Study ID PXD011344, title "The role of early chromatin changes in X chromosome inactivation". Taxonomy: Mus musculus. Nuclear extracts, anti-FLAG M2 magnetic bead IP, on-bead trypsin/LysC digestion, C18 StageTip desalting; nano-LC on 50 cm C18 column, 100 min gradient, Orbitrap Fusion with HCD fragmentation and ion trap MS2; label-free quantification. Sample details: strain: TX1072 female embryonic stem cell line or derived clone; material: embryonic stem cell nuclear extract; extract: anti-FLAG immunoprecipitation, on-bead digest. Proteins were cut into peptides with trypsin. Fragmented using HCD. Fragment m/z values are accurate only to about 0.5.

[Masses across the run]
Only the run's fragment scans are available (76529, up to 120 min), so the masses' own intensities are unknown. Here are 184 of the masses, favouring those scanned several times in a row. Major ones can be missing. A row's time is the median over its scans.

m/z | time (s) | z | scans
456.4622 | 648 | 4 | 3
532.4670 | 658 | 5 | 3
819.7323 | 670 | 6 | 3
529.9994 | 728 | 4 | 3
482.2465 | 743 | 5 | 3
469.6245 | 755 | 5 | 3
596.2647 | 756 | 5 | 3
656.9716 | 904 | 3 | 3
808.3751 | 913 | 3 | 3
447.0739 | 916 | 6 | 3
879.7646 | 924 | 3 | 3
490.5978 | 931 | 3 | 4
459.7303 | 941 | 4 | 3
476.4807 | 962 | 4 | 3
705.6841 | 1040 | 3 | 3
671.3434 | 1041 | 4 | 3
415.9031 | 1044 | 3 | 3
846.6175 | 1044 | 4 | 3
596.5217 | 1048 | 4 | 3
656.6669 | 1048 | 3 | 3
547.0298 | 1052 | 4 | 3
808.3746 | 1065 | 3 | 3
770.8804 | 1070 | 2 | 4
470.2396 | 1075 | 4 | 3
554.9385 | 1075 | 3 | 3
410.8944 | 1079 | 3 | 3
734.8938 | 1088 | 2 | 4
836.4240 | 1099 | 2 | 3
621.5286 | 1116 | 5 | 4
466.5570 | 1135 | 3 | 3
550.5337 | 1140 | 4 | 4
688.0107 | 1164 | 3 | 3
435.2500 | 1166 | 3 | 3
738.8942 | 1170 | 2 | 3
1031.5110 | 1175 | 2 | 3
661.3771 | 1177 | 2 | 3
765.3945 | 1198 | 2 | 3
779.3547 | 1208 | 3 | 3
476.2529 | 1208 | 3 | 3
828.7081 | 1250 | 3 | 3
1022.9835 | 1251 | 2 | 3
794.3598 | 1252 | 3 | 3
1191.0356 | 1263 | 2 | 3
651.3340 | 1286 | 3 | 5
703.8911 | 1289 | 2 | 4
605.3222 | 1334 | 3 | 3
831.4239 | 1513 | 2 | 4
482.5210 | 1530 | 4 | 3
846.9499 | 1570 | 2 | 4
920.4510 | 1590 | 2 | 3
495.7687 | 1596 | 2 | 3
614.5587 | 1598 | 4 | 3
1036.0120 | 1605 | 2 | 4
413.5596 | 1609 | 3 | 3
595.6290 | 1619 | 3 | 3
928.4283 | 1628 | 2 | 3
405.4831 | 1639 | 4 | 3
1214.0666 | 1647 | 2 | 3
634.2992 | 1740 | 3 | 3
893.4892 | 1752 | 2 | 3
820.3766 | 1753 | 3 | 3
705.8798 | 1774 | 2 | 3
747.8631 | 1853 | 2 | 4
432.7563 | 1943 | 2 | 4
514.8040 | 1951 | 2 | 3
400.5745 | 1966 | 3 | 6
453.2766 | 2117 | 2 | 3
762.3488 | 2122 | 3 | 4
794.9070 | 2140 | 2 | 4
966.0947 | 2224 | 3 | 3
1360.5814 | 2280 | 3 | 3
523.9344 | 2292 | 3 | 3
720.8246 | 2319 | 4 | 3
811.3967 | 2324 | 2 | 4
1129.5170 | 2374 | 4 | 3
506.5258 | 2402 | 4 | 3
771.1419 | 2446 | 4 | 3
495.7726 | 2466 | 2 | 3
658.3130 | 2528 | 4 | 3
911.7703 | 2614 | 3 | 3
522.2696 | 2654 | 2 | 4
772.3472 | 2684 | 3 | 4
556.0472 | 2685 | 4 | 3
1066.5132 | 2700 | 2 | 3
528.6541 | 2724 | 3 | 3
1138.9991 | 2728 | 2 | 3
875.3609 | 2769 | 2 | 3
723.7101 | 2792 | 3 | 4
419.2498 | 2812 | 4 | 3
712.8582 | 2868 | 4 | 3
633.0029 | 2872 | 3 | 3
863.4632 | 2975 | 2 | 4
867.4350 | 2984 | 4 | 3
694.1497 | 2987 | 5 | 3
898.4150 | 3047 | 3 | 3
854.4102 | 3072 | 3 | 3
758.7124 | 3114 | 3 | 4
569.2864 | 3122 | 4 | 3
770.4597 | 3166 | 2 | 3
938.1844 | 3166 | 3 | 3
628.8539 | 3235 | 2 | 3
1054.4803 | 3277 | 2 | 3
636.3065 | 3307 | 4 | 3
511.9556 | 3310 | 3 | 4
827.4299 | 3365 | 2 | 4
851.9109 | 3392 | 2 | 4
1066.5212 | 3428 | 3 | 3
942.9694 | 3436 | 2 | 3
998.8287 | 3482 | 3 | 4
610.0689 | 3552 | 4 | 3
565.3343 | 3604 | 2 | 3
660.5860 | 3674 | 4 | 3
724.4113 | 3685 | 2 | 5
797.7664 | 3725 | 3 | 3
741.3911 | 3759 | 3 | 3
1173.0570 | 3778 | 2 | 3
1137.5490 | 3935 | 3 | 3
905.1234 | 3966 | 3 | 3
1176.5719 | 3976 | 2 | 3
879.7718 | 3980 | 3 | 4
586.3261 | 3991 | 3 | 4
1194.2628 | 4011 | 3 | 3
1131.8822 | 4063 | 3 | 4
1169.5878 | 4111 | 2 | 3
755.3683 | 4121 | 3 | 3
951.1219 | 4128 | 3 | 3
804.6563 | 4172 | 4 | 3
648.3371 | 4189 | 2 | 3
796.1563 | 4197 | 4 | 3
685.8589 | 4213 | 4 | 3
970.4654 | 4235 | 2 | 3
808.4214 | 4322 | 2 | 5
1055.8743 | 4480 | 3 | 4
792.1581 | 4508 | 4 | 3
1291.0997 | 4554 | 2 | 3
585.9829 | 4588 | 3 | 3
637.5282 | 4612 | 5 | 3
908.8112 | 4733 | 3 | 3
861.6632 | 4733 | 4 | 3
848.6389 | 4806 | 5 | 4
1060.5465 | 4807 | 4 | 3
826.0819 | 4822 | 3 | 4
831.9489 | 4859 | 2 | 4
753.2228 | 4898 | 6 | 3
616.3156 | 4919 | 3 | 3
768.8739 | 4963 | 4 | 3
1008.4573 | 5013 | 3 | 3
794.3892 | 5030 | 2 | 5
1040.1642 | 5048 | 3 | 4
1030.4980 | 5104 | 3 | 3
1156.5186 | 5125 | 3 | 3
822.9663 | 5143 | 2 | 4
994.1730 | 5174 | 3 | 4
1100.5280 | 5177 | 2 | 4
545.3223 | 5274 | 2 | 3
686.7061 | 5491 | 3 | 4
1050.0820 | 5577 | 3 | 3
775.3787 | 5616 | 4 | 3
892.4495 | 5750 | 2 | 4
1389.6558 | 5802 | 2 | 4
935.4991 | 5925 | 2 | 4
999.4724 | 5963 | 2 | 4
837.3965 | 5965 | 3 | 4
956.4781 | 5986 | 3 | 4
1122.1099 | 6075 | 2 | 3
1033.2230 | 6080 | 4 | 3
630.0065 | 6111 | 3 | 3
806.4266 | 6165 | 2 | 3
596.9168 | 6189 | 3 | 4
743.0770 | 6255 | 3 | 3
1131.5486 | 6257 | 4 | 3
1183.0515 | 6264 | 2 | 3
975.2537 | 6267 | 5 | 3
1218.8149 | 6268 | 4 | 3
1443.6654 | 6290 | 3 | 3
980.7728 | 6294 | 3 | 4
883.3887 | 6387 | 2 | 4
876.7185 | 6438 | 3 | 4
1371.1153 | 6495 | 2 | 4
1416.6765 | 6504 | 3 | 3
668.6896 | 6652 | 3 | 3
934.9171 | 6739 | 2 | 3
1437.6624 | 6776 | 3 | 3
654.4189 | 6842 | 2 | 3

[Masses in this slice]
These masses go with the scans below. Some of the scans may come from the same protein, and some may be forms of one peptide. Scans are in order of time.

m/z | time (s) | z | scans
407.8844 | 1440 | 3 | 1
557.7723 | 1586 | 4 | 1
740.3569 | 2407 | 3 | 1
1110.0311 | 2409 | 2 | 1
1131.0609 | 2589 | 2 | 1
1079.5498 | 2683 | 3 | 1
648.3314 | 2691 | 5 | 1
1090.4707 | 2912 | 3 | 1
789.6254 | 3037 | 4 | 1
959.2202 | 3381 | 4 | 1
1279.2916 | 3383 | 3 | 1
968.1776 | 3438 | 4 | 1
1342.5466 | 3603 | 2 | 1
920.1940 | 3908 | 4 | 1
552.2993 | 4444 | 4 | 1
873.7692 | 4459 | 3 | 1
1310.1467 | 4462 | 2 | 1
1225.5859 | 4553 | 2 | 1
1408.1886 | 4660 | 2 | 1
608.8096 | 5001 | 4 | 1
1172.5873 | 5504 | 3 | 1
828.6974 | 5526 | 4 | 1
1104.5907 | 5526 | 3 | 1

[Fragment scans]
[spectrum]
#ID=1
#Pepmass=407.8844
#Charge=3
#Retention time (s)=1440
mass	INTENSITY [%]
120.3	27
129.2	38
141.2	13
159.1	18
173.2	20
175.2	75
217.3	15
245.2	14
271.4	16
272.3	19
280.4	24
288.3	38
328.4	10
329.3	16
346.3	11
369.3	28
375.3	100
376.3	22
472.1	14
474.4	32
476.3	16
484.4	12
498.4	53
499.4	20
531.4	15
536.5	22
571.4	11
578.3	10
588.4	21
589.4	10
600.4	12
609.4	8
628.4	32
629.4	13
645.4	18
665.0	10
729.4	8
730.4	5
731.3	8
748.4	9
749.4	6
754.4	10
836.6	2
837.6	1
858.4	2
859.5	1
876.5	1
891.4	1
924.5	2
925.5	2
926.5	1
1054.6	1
Labelled peaks:
120.3,imm F
175.2,y_1
280.4,b_5-H2O++
288.3,y_2
329.3,b_3
375.3,y_3
376.3,y_3 isotope
474.4,y_4
476.3,b_4
571.4,y_5-NH3
588.4,y_5
589.4,y_5 isotope
628.4,y_6-NH3
629.4,y_6-NH3 isotope
645.4,y_6
729.4,y_7-NH3
748.4,b_7
749.4,b_7 isotope
Peptide matches:
#1 KCPFTGNVSIR	0.99

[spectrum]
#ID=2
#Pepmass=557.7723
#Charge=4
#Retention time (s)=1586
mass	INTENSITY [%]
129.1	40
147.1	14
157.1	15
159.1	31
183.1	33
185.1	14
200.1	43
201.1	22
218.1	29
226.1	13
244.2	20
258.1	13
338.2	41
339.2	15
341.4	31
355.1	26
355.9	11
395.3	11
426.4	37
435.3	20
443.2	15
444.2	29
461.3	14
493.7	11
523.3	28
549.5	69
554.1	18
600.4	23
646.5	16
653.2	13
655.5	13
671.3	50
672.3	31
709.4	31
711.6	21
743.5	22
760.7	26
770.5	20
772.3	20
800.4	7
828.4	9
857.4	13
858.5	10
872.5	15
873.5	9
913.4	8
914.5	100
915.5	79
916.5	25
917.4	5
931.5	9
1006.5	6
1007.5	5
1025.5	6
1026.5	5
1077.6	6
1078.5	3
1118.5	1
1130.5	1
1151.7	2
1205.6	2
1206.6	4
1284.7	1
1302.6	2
Labelled peaks:
129.1,y_1-H2O
147.1,y_1
159.1,imm W
200.1,y_2-H2O
218.1,y_2
258.1,b_2
355.1,b_5++
395.3,b_3
443.2,y_4-H2O
444.2,y_4-NH3
461.3,y_4
523.3,b_4
646.5,b_11-H2O++
655.5,b_11++ or y_6-H2O
671.3,b_17+++
709.4,b_5
760.7,y_14++
770.5,y_7-H2O
1006.5,y_9
1077.6,y_10
1078.5,y_10 isotope
1151.7,b_9
1205.6,b_10-NH3
1206.6,y_11
Peptide matches:
#1 TRHQWPSEEASMDLVKDAK	0.99

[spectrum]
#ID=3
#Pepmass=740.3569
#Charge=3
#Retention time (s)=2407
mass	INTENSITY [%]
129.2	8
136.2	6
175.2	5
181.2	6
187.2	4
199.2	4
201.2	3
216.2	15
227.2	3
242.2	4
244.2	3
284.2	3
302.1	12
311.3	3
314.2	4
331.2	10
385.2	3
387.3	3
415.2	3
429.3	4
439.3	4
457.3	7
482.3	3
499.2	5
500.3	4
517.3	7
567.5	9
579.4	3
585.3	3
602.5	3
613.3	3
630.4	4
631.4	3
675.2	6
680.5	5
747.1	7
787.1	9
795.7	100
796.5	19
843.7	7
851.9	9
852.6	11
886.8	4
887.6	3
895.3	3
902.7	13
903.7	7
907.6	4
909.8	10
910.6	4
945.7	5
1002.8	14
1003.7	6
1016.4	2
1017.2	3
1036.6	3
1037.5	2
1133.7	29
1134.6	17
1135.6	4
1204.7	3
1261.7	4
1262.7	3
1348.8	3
Labelled peaks:
175.2,y_1
199.2,b_2-NH3
216.2,b_2
314.2,b_3-NH3
331.2,b_3
385.2,b_4-NH3
517.3,b_5
567.5,y_9++
579.4,y_4
613.3,b_6-NH3
630.4,b_6
680.5,y_5
747.1,y_14++
795.7,y_15++
851.9,y_16++
907.6,y_7
909.8,y_17++
1002.8,y_19++
1036.6,y_8
1037.5,y_8 isotope
1133.7,y_9
1134.6,y_9 isotope
1204.7,y_10
1261.7,y_11
1262.7,y_11 isotope
1348.8,y_12
Peptide matches:
#1 SQDADLPGSSGAPENLTFKER	0.99

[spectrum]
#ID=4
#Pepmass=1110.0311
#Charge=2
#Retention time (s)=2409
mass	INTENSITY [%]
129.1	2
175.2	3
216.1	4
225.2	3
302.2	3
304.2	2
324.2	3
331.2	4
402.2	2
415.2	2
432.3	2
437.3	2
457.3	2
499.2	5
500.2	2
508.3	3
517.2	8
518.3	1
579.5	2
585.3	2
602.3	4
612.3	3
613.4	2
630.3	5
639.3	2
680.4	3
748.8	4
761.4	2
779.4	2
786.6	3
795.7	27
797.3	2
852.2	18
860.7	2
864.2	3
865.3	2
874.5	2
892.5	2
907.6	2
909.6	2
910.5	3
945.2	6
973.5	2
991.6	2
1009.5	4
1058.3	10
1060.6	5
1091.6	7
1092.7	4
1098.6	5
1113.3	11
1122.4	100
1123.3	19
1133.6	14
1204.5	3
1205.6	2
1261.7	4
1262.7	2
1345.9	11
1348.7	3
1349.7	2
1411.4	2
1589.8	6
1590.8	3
The same neutral mass as scan 3, in a different charge state and at about the same time. The peaks in common include that scan's y_7, y_9, y_10, y_11, y_12, y_15++, y_16++ and y_17++.
Labelled peaks:
175.2,y_1
216.1,b_2
304.2,y_2
331.2,b_3
402.2,b_4
415.2,y_3-NH3
432.3,y_3
499.2,b_5-H2O
517.2,b_5
518.3,b_5 isotope
602.3,a_6
612.3,b_6-H2O
630.3,b_6
680.4,y_5
795.7,y_15++
852.2,y_16++
907.6,y_7
909.6,y_17++
945.2,y_18++
1133.6,y_9
1204.5,y_10
1205.6,y_10 isotope
1261.7,y_11
1262.7,y_11 isotope
1348.7,y_12
1349.7,y_12 isotope
1589.8,y_15
1590.8,y_15 isotope
Peptide matches:
#1 SQDADLPGSSGAPENLTFKER	0.99

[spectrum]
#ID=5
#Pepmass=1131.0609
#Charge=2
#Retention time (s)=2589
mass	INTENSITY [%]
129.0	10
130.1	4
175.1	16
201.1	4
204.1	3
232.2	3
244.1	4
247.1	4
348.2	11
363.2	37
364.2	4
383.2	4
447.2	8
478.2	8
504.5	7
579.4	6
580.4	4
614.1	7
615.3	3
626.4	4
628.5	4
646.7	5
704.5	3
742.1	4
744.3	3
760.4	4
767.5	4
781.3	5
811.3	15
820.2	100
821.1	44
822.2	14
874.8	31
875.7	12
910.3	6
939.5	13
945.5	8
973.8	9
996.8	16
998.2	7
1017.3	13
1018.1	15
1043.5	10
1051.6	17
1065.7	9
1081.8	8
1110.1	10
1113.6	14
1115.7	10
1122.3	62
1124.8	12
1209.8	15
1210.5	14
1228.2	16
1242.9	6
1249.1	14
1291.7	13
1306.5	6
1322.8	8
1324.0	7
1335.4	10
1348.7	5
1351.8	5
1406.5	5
Labelled peaks:
175.1,y_1
232.2,y_2
363.2,y_3
364.2,y_3 isotope
383.2,b_3
478.2,y_4
781.3,y_7
811.3,b_7
910.3,b_8
939.5,y_9
1018.1,y_19++
1065.7,y_20-H2O++
1122.3,precursor-H2O++
1322.8,b_12
1324.0,b_12 isotope
1351.8,y_13
Peptide matches:
#1 LLRNGQEVAVLEASSSEDMGR	0.99

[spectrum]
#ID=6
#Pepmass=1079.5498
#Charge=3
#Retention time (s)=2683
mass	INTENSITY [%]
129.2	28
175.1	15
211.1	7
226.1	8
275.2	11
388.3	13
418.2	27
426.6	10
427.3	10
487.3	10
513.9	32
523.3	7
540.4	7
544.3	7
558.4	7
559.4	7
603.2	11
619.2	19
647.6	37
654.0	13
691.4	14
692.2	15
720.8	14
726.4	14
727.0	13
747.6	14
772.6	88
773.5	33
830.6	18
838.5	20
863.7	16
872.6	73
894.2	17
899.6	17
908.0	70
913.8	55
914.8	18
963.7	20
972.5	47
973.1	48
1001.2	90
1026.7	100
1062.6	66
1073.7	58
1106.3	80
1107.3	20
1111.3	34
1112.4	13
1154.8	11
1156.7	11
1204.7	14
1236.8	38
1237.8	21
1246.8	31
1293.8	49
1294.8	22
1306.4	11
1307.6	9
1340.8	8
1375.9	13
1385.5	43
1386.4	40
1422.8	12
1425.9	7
Labelled peaks:
129.2,y_1-H2O
275.2,y_2
388.3,y_3
487.3,y_4
513.9,y_10++
540.4,y_5-H2O
558.4,y_5
619.2,y_12++ or b_5-H2O
647.6,y_13++
720.8,b_13++
747.6,y_15++
830.6,y_8
838.5,b_7
863.7,b_16-H2O++
872.6,b_16++
908.0,b_17++
963.7,b_18-H2O++
972.5,b_18++
1001.2,b_19++
1026.7,y_10
1073.7,precursor-H2O+++
1106.3,b_21++
1154.8,b_22++
1236.8,y_12
1237.8,y_12 isotope
1293.8,y_13
1294.8,y_13 isotope
1375.9,b_27++
1422.8,y_14
Peptide matches:
#1 HRTLENSPISSCDTSDAEGPLPVNSAAVLKK	0.90

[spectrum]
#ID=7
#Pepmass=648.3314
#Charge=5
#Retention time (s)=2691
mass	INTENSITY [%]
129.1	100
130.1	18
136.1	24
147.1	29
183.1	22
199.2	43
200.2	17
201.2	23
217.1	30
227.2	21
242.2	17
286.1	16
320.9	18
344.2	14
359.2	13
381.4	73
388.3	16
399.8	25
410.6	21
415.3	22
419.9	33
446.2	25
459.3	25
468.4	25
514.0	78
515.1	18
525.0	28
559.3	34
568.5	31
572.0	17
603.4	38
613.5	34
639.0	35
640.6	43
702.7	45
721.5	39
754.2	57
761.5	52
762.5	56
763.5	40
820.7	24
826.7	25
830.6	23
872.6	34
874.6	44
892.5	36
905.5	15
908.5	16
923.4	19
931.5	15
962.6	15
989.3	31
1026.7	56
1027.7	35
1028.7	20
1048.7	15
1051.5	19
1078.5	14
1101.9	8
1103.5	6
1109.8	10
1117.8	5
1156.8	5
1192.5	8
Labelled peaks:
129.1,y_1-H2O
147.1,y_1
388.3,y_3
419.9,b_7++
468.4,b_8++
514.0,y_10++
525.0,b_9++
568.5,b_10++
830.6,y_8
872.6,b_16++
1026.7,y_10
1027.7,y_10 isotope
1048.7,b_9
1051.5,y_21++
Peptide matches:
#1 HRTLENSPISSCDTSDAEGPLPVNSAAVLKK as its M+1 isotope	0.90

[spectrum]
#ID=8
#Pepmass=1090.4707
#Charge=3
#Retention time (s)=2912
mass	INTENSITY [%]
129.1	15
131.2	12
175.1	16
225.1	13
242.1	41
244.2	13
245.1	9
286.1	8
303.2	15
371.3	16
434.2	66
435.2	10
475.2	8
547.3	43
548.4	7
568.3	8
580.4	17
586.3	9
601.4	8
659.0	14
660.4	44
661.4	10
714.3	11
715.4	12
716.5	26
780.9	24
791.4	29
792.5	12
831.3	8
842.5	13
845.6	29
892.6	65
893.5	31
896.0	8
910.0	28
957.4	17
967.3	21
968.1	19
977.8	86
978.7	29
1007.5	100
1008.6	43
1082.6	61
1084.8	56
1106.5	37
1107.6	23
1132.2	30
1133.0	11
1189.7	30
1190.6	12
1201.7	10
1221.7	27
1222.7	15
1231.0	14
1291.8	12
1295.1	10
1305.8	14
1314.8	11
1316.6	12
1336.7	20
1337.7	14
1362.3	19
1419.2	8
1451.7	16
Labelled peaks:
175.1,y_1
225.1,b_2-NH3
242.1,b_2
286.1,y_2-NH3
303.2,y_2
371.3,b_3
434.2,y_3
435.2,y_3 isotope
547.3,y_4
548.4,y_4 isotope
568.3,b_5-H2O
586.3,b_5
601.4,b_10++
659.0,b_11++
660.4,y_5
661.4,y_5 isotope
714.3,b_6
716.5,b_12++
780.9,b_13++
791.4,y_6
792.5,y_6 isotope
842.5,b_7
845.6,b_14++
892.6,y_7
893.5,y_7 isotope
910.0,b_15++
957.4,b_8
967.3,b_16++ or y_24+++
977.8,y_16++
1007.5,y_8
1008.6,y_8 isotope
1082.6,b_18++
1084.8,precursor-H2O+++
1106.5,y_9
1107.6,y_9 isotope
1132.2,b_19++
1189.7,b_20++
1201.7,b_10
1221.7,y_10
1222.7,y_10 isotope
1231.0,b_21-H2O++
1305.8,b_22++
1316.6,b_11
1336.7,y_11
1337.7,y_11 isotope
1362.3,b_23++
1451.7,y_12
Peptide matches:
#1 LQESKQKDEDDDEEEDDDVDTMLIMQR	0.99

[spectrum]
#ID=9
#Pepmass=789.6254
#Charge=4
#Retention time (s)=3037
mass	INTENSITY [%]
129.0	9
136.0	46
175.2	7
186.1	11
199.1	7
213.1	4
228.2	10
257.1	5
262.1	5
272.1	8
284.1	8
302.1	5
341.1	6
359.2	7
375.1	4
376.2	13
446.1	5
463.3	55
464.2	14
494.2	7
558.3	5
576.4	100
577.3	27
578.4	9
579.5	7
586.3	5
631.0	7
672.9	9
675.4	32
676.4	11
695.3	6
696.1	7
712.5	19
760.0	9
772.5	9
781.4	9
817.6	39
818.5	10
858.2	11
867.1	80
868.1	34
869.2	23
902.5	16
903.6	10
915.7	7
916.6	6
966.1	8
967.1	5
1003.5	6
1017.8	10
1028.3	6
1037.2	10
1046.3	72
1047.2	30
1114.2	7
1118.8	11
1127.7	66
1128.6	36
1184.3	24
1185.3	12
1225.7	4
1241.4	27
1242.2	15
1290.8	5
Labelled peaks:
129.0,b_2++
136.0,imm Y
175.2,y_1
257.1,b_2
262.1,y_2
272.1,b_5++
359.2,y_3-NH3
376.2,y_3
446.1,y_4-NH3
463.3,y_4
464.2,y_4 isotope
558.3,y_5-H2O
576.4,y_5
577.3,y_5 isotope
631.0,b_12++
675.4,y_6
676.4,y_6 isotope
695.3,b_13++
712.5,y_13++
760.0,b_14++
817.6,b_15++
867.1,b_16++
902.5,y_8
903.6,y_8 isotope
915.7,b_17++
966.1,b_18++
1017.8,b_19++
1037.2,b_20-H2O++
1046.3,b_20++
1118.8,b_21-H2O++
1127.7,b_21++
1184.3,b_22++
1225.7,y_11
1241.4,b_23++ or y_23-H2O++
1290.8,b_24++
Peptide matches:
#1 KKPSTDEQTSSAEEDVPTCGYLNVLSNSR	0.99

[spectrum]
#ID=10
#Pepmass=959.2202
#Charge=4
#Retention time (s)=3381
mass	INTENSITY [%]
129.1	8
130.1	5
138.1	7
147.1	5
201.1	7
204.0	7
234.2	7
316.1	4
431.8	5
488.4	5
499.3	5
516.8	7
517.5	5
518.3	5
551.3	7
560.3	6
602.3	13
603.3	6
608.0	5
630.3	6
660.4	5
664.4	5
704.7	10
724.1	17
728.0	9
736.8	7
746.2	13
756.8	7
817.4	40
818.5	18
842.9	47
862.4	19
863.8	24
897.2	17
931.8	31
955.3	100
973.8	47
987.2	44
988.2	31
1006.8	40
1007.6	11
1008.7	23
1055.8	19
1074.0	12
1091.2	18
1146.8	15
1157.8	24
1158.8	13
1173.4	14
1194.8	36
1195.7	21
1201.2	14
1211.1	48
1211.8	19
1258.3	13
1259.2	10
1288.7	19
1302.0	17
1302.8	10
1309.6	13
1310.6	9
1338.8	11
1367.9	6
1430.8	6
Labelled peaks:
129.1,a_1 or y_1-H2O
147.1,y_1
431.8,b_8++
488.4,b_9++
518.3,y_5
560.3,b_11++
602.3,b_6
603.3,b_6 isotope
660.4,b_13++
724.1,y_13++
728.0,y_21+++
746.2,b_15++
817.4,y_8
818.5,y_8 isotope
842.9,b_25+++
862.4,b_8
897.2,b_26+++
931.8,b_18++
973.8,b_28+++
987.2,y_19++
1006.8,b_29+++
1055.8,y_20++
1091.2,y_21++
1146.8,y_11
1194.8,b_24++
1201.2,y_23++
1258.3,y_24++
1302.0,y_25++
1309.6,y_12
1310.6,y_12 isotope
Peptide matches:
#1 RAVSTSPYLGSLSNGYAHPSGTALHYDDVPCVNGSLK	0.98

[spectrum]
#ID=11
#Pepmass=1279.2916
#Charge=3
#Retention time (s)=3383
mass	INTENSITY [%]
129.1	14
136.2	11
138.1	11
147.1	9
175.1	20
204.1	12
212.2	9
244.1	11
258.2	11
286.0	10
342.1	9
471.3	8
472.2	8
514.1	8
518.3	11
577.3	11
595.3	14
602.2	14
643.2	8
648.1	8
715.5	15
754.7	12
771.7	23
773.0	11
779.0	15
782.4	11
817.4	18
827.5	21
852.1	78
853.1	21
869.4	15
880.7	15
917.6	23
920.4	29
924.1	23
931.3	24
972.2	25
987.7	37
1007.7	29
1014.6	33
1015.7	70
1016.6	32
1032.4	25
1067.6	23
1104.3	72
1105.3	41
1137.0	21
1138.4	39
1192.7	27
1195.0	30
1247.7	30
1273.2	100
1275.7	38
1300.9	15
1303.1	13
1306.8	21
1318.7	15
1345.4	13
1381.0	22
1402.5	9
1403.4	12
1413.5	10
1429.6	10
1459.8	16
Labelled peaks:
129.1,a_1 or y_1-H2O
136.2,imm Y
147.1,y_1
258.2,b_5++
518.3,y_5
602.2,b_6
782.4,y_22+++
817.4,y_8
827.5,b_16++
931.3,b_18++
1014.6,b_20-H2O++ or b_10-H2O
1032.4,b_10
1138.4,b_23++
1195.0,b_24++
1402.5,b_27++
1429.6,y_13-NH3
1459.8,b_28++
Peptide matches:
#1 RAVSTSPYLGSLSNGYAHPSGTALHYDDVPCVNGSLK as its M+2 isotope	0.80
#2 RAVSTSPYLGSLSNGYAHPSGTALHYDDVPCVN[Deamidated]GSLK as its M+1 isotope	0.05
#3 another sequence or form	0.15
A deamidated peptide is hard to tell from a heavier isotope of the unmodified one.

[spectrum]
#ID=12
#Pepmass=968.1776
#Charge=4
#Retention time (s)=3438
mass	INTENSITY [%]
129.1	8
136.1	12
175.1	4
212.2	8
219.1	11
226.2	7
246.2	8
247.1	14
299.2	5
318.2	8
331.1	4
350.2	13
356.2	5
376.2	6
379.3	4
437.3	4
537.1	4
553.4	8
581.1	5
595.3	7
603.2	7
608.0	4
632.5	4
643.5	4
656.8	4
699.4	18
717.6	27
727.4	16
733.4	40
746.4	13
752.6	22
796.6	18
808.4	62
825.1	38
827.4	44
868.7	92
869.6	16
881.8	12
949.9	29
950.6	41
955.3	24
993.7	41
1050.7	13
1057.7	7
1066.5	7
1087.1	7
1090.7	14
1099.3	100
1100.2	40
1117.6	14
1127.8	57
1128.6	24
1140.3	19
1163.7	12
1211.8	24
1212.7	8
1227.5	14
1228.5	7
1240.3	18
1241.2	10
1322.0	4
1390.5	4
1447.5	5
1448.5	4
Labelled peaks:
136.1,imm Y
175.1,y_1
219.1,a_2
246.2,y_2
247.1,b_2
318.2,b_3
350.2,y_6++
553.4,y_10++
699.4,y_6
717.6,y_14++
733.4,y_22+++
796.6,y_16++
808.4,y_25+++ or b_14++
825.1,y_17++
827.4,y_26+++
868.7,y_18++
881.8,y_27+++
949.9,y_19++
993.7,y_20++
1050.7,y_21++
1099.3,y_22++
1127.8,y_23++
1211.8,y_25++
1227.5,b_10
1228.5,b_10 isotope
1240.3,y_26++
1322.0,y_27++
1390.5,b_11
1447.5,b_12
1448.5,b_12 isotope
Peptide matches:
#1 FVAYDEEEEDYGPAGPNSYSGSAGTAVGAYDAPREAR as its M+1 isotope	0.70
#2 FVAYDEEEEDYGPAGPN[Deamidated]SYSGSAGTAVGAYDAPREAR	0.15
#3 another sequence or form	0.15
A deamidated peptide is hard to tell from a heavier isotope of the unmodified one.

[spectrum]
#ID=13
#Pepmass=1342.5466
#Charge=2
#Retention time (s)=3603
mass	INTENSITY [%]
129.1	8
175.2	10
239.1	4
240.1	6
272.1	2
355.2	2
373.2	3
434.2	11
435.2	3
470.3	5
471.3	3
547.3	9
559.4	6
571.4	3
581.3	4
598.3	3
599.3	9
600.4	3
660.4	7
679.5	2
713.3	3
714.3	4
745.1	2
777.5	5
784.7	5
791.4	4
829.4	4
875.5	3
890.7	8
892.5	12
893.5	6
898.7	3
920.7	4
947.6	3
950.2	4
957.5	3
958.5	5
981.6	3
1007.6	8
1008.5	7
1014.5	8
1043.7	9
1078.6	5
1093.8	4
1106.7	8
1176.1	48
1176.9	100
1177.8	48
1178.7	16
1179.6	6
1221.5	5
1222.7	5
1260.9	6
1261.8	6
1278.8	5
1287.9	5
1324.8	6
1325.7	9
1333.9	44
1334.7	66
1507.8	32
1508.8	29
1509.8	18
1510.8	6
Relative to scan 8, the neutral mass is about 585.31 Da lighter. Shared peaks include scan 8's y_3, y_4, y_5, y_6, y_7, y_8, y_9 and y_10.
Labelled peaks:
175.2,y_1
239.1,b_2-H2O
240.1,b_2-NH3
355.2,b_3-NH3
434.2,y_3
435.2,y_3 isotope
547.3,y_4
598.3,b_5-H2O
599.3,b_5-NH3
600.4,b_5-NH3 isotope
660.4,y_5
713.3,b_6-H2O
714.3,b_6-NH3
791.4,y_6
829.4,b_7-NH3
875.5,y_7-NH3
892.5,y_7
893.5,y_7 isotope
957.5,b_8-H2O
958.5,b_8-NH3
1007.6,y_8
1106.7,y_9
1221.5,y_10
1333.9,precursor-H2O++
Peptide matches:
#1 QKDEDDDEEEDDDVDTMLIMQR	0.90

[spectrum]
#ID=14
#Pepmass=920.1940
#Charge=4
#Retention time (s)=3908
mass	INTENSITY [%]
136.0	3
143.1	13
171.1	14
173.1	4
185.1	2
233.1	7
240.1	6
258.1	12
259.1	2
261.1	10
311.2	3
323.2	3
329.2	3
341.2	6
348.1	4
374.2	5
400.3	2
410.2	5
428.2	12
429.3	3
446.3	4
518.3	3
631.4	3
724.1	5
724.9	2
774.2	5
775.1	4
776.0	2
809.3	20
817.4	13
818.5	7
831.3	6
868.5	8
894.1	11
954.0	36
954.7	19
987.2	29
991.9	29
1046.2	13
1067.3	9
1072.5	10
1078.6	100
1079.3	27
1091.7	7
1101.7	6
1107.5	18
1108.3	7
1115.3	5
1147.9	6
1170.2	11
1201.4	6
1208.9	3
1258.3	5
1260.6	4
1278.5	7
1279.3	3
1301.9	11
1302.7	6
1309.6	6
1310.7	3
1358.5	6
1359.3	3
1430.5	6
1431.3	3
Against scan 10, the neutral mass is about 156.10 Da lighter. Recurring here: scan 10's y_5, y_8, y_12, y_13++, y_19++ and y_25++. Shifted by that mass, divided by the ion's charge: that scan's b_6 to 446.3 (b_5 here), b_29+++ to 954.7 (b_28+++ here).
Labelled peaks:
136.0,imm Y
143.1,a_2
171.1,b_2
240.1,b_3-H2O
258.1,b_3
329.2,y_3-H2O
341.2,b_4-H2O
428.2,b_5-H2O
429.3,b_5-H2O isotope
446.3,b_5
518.3,y_5
724.1,y_13++
817.4,y_8
818.5,y_8 isotope
954.0,y_28+++
954.7,b_28+++
987.2,y_19++
991.9,y_29+++
1072.5,y_31-H2O+++ or y_31-NH3+++
1078.6,y_31+++
1107.5,b_23-H2O++ or y_32+++
1170.2,y_34+++
1260.6,b_13-NH3
1301.9,y_25++
1309.6,y_12
1310.7,y_12 isotope
Peptide matches:
#1 AVSTSPYLGSLSNGYAHPSGTALHYDDVPCVNGSLK	0.90

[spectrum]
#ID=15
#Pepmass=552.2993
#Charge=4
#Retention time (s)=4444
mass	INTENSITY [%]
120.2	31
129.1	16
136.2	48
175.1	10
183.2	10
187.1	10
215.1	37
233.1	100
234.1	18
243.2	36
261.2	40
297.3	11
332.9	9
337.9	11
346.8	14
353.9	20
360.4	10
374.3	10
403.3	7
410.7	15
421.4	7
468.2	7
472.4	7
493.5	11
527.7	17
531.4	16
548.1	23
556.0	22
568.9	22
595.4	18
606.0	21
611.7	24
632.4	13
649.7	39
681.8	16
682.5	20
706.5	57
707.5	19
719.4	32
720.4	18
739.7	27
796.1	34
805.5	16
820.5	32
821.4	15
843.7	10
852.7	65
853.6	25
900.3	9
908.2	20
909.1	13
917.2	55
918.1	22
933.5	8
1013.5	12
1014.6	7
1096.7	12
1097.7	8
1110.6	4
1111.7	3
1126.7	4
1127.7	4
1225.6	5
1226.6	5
Labelled peaks:
120.2,imm F
129.1,y_1-H2O
136.2,imm Y
233.1,a_2
243.2,b_2-H2O
261.2,b_2
360.4,y_6++ or y_9-H2O+++
374.3,b_3
410.7,y_7++
493.5,y_12+++
531.4,y_4
548.1,precursor-H2O++++
556.0,b_9++
568.9,y_14+++
632.4,y_5
649.7,y_16+++
681.8,y_11++
719.4,y_6
720.4,y_6 isotope
739.7,y_12++
796.1,y_13++
820.5,y_7
821.4,y_7 isotope
852.7,y_14++
917.2,y_15++
933.5,y_8
1096.7,y_9
1097.7,y_9 isotope
1110.6,b_9
1111.7,b_9 isotope
1225.6,y_10
Peptide matches:
#1 LFLELLDHEYLTSTVREK	0.99

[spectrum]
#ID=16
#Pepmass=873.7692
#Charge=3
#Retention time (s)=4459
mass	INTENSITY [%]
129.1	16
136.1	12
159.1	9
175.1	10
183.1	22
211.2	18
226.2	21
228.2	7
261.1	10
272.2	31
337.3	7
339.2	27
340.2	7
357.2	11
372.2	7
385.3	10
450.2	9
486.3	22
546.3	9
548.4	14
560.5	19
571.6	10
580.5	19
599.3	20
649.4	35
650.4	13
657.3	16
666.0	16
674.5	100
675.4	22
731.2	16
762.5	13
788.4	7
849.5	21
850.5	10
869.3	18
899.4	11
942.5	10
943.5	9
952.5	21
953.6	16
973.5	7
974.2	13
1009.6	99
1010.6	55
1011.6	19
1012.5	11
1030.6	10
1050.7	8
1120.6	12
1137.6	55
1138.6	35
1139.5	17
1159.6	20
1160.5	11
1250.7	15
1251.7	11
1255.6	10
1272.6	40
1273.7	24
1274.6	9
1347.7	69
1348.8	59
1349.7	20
Labelled peaks:
136.1,imm Y
175.1,y_1 or b_2
272.2,y_2
385.3,y_3
450.2,b_8++
546.3,b_5
548.4,y_4
580.5,b_10++
649.4,y_5
650.4,y_5 isotope
657.3,b_6-NH3
674.5,y_12++
731.2,y_13++
762.5,y_6
849.5,y_7
850.5,y_7 isotope
899.4,b_8
952.5,y_8
953.6,y_8 isotope
973.5,y_17++
1009.6,y_9
1010.6,y_9 isotope
1030.6,b_9
1120.6,y_10-NH3
1137.6,y_10
1138.6,y_10 isotope
1250.7,y_11
1251.7,y_11 isotope
1255.6,b_11-NH3
1272.6,b_11
1273.7,b_11 isotope
1347.7,y_12
1348.8,y_12 isotope
Peptide matches:
#1 SSKDQQPQMELPLQGCSITYIPR	0.99

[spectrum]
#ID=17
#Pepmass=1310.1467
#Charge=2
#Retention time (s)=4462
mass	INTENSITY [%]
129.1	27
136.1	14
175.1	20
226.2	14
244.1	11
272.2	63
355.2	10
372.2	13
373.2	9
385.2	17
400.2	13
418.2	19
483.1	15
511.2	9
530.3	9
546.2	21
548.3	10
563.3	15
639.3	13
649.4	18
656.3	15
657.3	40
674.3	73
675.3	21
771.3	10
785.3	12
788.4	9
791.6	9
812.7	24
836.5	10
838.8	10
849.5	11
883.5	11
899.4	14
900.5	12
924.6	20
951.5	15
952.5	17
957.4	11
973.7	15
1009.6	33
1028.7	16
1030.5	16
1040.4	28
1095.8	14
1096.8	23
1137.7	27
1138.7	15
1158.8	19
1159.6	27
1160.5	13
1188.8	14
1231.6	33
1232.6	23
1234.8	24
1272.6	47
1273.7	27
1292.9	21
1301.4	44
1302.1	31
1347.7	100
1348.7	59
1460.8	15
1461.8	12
Same neutral mass as scan 16, at another charge and at about the same time. Recurring here: that scan's y_4, y_5, y_7, y_8, y_9, y_10, y_12 and y_17++.
Labelled peaks:
136.1,imm Y
175.1,y_1 or b_2
272.2,y_2
385.2,y_3
400.2,b_4-H2O
418.2,b_4
530.3,y_4-H2O
546.2,b_5
548.3,y_4
649.4,y_5
656.3,b_6-H2O
657.3,b_6-NH3
674.3,b_6
675.3,b_6 isotope
771.3,b_7
849.5,y_7
899.4,b_8
952.5,y_8
973.7,y_17++
1009.6,y_9
1030.5,b_9
1137.7,y_10
1138.7,y_10 isotope
1159.6,b_10
1160.5,b_10 isotope
1272.6,b_11
1273.7,b_11 isotope
1301.4,precursor-H2O++
1347.7,y_12
1348.7,y_12 isotope
1460.8,y_13
1461.8,y_13 isotope
Peptide matches:
#1 SSKDQQPQMELPLQGCSITYIPR	0.99

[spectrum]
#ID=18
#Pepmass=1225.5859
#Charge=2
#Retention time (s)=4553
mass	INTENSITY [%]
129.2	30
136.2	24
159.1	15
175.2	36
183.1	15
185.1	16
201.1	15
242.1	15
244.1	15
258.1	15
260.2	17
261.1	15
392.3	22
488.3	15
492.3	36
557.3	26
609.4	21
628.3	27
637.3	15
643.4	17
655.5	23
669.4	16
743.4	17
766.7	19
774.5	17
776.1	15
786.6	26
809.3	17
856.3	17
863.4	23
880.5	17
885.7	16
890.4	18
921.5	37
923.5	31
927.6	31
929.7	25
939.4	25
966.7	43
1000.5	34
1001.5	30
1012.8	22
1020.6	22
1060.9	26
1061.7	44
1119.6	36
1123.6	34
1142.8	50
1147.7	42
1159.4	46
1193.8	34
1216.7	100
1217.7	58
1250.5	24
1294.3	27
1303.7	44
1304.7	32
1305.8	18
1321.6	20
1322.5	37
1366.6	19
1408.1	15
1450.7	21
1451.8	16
Labelled peaks:
175.2,y_1
183.1,b_2-H2O
201.1,b_2
492.3,y_4
637.3,b_6-H2O
655.5,b_6
786.6,b_7
921.5,y_9
1000.5,b_9
1020.6,y_10
1119.6,y_11
1147.7,b_10
1303.7,y_13
1304.7,y_13 isotope
1450.7,y_14
1451.8,y_14 isotope
Peptide matches:
#1 LSETSHMDVFSPVVGSGIDVMSR	0.99

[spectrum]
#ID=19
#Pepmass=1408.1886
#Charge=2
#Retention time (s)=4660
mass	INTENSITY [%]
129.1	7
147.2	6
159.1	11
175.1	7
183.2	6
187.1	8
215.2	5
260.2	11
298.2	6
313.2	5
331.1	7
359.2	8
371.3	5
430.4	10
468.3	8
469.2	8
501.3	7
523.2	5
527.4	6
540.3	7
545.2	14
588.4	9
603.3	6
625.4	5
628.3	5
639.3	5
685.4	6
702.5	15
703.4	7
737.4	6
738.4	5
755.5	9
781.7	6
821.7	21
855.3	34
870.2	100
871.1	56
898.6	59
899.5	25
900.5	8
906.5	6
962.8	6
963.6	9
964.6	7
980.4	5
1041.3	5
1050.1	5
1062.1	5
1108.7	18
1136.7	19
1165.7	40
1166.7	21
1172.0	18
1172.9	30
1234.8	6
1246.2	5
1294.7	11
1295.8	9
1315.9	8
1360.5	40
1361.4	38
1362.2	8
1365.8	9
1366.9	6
Labelled peaks:
129.1,y_1-H2O
147.2,y_1
187.1,a_2
215.2,b_2
260.2,y_2
359.2,y_3
430.4,y_4
501.3,y_5
545.2,b_5
588.4,y_6
625.4,b_6-NH3
685.4,y_7-NH3
702.5,y_7
703.4,y_7 isotope
737.4,b_7-H2O
755.5,b_7
898.6,y_9
899.5,y_9 isotope
1108.7,y_11
1165.7,y_12
1166.7,y_12 isotope
1294.7,y_13
1295.8,y_13 isotope
1365.8,y_14
1366.9,y_14 isotope
Peptide matches:
#1 TLENSPISSCDTSDAEGPLPVNSAAVLK	0.99

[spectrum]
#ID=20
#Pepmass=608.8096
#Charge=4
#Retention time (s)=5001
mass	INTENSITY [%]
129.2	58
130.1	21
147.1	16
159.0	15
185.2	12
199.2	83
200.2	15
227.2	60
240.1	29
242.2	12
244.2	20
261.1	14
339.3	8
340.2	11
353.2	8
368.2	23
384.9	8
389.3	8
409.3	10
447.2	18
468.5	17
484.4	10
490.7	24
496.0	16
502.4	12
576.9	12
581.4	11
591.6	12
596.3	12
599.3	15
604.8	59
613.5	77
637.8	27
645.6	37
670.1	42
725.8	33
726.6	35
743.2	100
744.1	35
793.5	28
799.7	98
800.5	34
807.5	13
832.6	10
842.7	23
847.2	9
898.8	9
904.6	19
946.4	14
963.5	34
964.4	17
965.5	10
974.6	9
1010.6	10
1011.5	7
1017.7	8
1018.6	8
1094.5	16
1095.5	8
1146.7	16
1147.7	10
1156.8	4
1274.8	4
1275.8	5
Labelled peaks:
129.2,y_1-H2O
147.1,y_1
240.1,b_2
244.2,y_2-NH3
261.1,y_2
340.2,a_3
368.2,b_3
384.9,y_6++
389.3,y_3
409.3,y_10+++
447.2,y_11+++
490.7,y_12+++
502.4,y_4
613.5,y_10++
645.6,y_16+++
670.1,y_11++
842.7,y_14++
898.8,y_15++
946.4,b_8-NH3
963.5,b_8
964.4,b_8 isotope
1010.6,y_8
1011.5,y_8 isotope
1094.5,b_9
1095.5,b_9 isotope
Peptide matches:
#1 [Gln->pyro-Glu]-QQQMHIVDMLSKEIHELQNK	0.99

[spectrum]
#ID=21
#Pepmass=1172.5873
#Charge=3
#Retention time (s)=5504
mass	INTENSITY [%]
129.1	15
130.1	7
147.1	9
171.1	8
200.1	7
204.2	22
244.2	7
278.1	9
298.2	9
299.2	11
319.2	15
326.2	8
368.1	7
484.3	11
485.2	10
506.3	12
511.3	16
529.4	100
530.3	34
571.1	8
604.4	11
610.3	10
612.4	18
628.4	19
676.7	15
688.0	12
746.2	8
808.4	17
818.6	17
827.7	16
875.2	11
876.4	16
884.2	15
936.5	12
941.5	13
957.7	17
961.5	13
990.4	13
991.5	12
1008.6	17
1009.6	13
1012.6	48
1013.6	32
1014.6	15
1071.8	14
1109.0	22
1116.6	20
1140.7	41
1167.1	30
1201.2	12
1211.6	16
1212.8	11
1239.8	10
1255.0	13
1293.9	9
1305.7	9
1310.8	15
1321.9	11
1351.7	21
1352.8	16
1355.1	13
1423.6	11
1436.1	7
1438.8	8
Labelled peaks:
129.1,y_1-H2O
147.1,y_1
171.1,b_2
204.2,y_2
299.2,b_3
319.2,y_3
511.3,y_5-H2O
529.4,y_5
530.3,y_5 isotope
571.1,y_11++
628.4,y_6
688.0,y_13++
808.4,b_8
827.7,b_15++
884.2,b_16++
957.7,b_17++
1008.6,b_10
1009.6,b_10 isotope
1012.6,y_10
1013.6,y_10 isotope
1071.8,b_19++
1140.7,y_11
1255.0,y_22++
1355.1,y_24++
1423.6,y_25++
Peptide matches:
#1 AVQADDAHTVWDTQDLFIDYAKPSSLVPLDGK	0.99

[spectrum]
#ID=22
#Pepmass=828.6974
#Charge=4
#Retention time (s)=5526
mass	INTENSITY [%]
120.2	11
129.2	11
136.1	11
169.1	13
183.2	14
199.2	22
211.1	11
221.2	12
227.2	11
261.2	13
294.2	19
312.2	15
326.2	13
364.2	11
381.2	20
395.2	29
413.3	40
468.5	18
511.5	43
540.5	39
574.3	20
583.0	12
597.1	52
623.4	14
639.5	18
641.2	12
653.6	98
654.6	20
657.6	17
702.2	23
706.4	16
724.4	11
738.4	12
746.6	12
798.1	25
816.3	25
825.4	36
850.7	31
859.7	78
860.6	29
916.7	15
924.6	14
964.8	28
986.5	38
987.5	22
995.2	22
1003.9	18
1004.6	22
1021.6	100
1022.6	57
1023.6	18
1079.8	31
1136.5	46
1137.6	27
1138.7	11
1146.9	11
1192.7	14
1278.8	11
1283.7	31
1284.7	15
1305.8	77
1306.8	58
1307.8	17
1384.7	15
Labelled peaks:
120.2,imm F
129.2,y_1-H2O
136.1,imm Y
199.2,a_2
227.2,b_2
364.2,y_3-NH3
381.2,y_3
413.3,y_7++
511.5,y_9++
540.5,b_10++
597.1,b_11++
653.6,b_12++
702.2,b_13++
706.4,b_6-NH3
738.4,y_6
798.1,y_14++
816.3,b_15++
825.4,y_7
850.7,b_16-H2O++
859.7,b_16++
924.6,y_8
964.8,b_18++ or b_9
986.5,y_27+++
995.2,y_18-H2O++
1021.6,y_9
1022.6,y_9 isotope
1079.8,b_10 or b_20-H2O++
1136.5,y_10
1137.6,y_10 isotope
1192.7,b_11
1278.8,b_24-H2O++
1283.7,y_11
1284.7,y_11 isotope
1305.8,b_12
1306.8,b_12 isotope
1384.7,y_12
Peptide matches:
#1 LIKDRPAAVDLLPPMSPLTFDPVSEEVYAK	0.99

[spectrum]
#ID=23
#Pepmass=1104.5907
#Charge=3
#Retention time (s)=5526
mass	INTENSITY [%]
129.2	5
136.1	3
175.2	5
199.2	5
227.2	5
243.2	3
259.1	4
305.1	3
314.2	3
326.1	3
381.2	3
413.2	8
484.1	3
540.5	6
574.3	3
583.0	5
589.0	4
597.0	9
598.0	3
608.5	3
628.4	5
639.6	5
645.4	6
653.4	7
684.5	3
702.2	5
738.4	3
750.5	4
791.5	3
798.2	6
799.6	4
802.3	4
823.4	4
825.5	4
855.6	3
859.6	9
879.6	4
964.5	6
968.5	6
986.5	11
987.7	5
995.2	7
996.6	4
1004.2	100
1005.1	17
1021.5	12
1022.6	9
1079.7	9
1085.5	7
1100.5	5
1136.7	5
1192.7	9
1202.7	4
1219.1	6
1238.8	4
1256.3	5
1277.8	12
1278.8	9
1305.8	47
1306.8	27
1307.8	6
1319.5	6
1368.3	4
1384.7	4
Same neutral mass as scan 22, at another charge and at about the same time. The peaks in common include scan 22's b_16++, y_3, y_6, y_7, y_7++, y_9, y_10 and y_27+++.
Labelled peaks:
129.2,y_1-H2O
136.1,imm Y
199.2,a_2
227.2,b_2
381.2,y_3
413.2,y_7++
540.5,b_10++
597.0,b_11++
653.4,b_12++
738.4,y_6
750.5,b_14++
825.5,y_7
859.6,b_16++
986.5,y_27+++
1004.2,y_18++
1021.5,y_9
1022.6,y_9 isotope
1079.7,b_10
1136.7,y_10
1192.7,b_11
1277.8,a_12
1305.8,b_12
1306.8,b_12 isotope
Peptide matches:
#1 LIKDRPAAVDLLPPMSPLTFDPVSEEVYAK	0.99

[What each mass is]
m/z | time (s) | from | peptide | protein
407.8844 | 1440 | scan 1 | KCPFTGNVSIR | Rps11
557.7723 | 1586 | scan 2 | TRHQWPSEEASMDLVKDAK | Afap1
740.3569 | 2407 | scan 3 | SQDADLPGSSGAPENLTFKER | Afdn
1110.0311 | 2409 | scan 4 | SQDADLPGSSGAPENLTFKER | Afdn
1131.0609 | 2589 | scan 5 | LLRNGQEVAVLEASSSEDMGR | Afap1
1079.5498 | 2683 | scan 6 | HRTLENSPISSCDTSDAEGPLPVNSAAVLKK | Afap1
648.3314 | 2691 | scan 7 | HRTLENSPISSCDTSDAEGPLPVNSAAVLKK as its M+1 isotope | Afap1
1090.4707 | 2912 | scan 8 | LQESKQKDEDDDEEEDDDVDTMLIMQR | Afdn
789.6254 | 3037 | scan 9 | KKPSTDEQTSSAEEDVPTCGYLNVLSNSR | Afap1
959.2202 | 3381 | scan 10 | RAVSTSPYLGSLSNGYAHPSGTALHYDDVPCVNGSLK | Afap1
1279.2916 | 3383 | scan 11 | RAVSTSPYLGSLSNGYAHPSGTALHYDDVPCVNGSLK as its M+2 isotope (uncertain) | Afap1
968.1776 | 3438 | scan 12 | FVAYDEEEEDYGPAGPNSYSGSAGTAVGAYDAPREAR as its M+1 isotope (uncertain) | Afdn
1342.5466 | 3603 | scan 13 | QKDEDDDEEEDDDVDTMLIMQR | Afdn
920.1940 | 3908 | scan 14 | AVSTSPYLGSLSNGYAHPSGTALHYDDVPCVNGSLK | Afap1
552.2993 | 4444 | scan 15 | LFLELLDHEYLTSTVREK | Afap1
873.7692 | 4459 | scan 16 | SSKDQQPQMELPLQGCSITYIPR | Afap1
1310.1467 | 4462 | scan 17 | SSKDQQPQMELPLQGCSITYIPR | Afap1
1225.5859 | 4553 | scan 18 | LSETSHMDVFSPVVGSGIDVMSR | Haus6
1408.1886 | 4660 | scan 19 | TLENSPISSCDTSDAEGPLPVNSAAVLK | Afap1
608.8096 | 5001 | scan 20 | [Gln->pyro-Glu]-QQQMHIVDMLSKEIHELQNK | Afdn
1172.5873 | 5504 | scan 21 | AVQADDAHTVWDTQDLFIDYAKPSSLVPLDGK | Haus6
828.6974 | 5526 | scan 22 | LIKDRPAAVDLLPPMSPLTFDPVSEEVYAK | Haus6
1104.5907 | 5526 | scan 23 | LIKDRPAAVDLLPPMSPLTFDPVSEEVYAK | Haus6

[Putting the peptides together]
- Scans 2, 5, 6, 7, 9, 10, 11, 14, 15, 16, 17 and 19: 9 peptides of Actin filament-associated protein 1 (Afap1, Q80YS6). These scans cover residues 10-27, 136-154, 185-207, 334-362, 412-432, 477-513 and 674-704 of its 731 residues.
- Scans 3, 4, 8, 12, 13 and 20: 5 peptides of Afadin (Afdn, Q9QZQ1). These scans cover residues 1525-1544, 1568-1594, 1728-1764 and 1770-1790 of its 1820 residues.
- Scans 18, 21, 22 and 23: 3 peptides of HAUS augmin-like complex, subunit 6 (Haus6, Q6NV99). These scans cover residues 390-419, 698-720 and 854-885 of its 933 residues.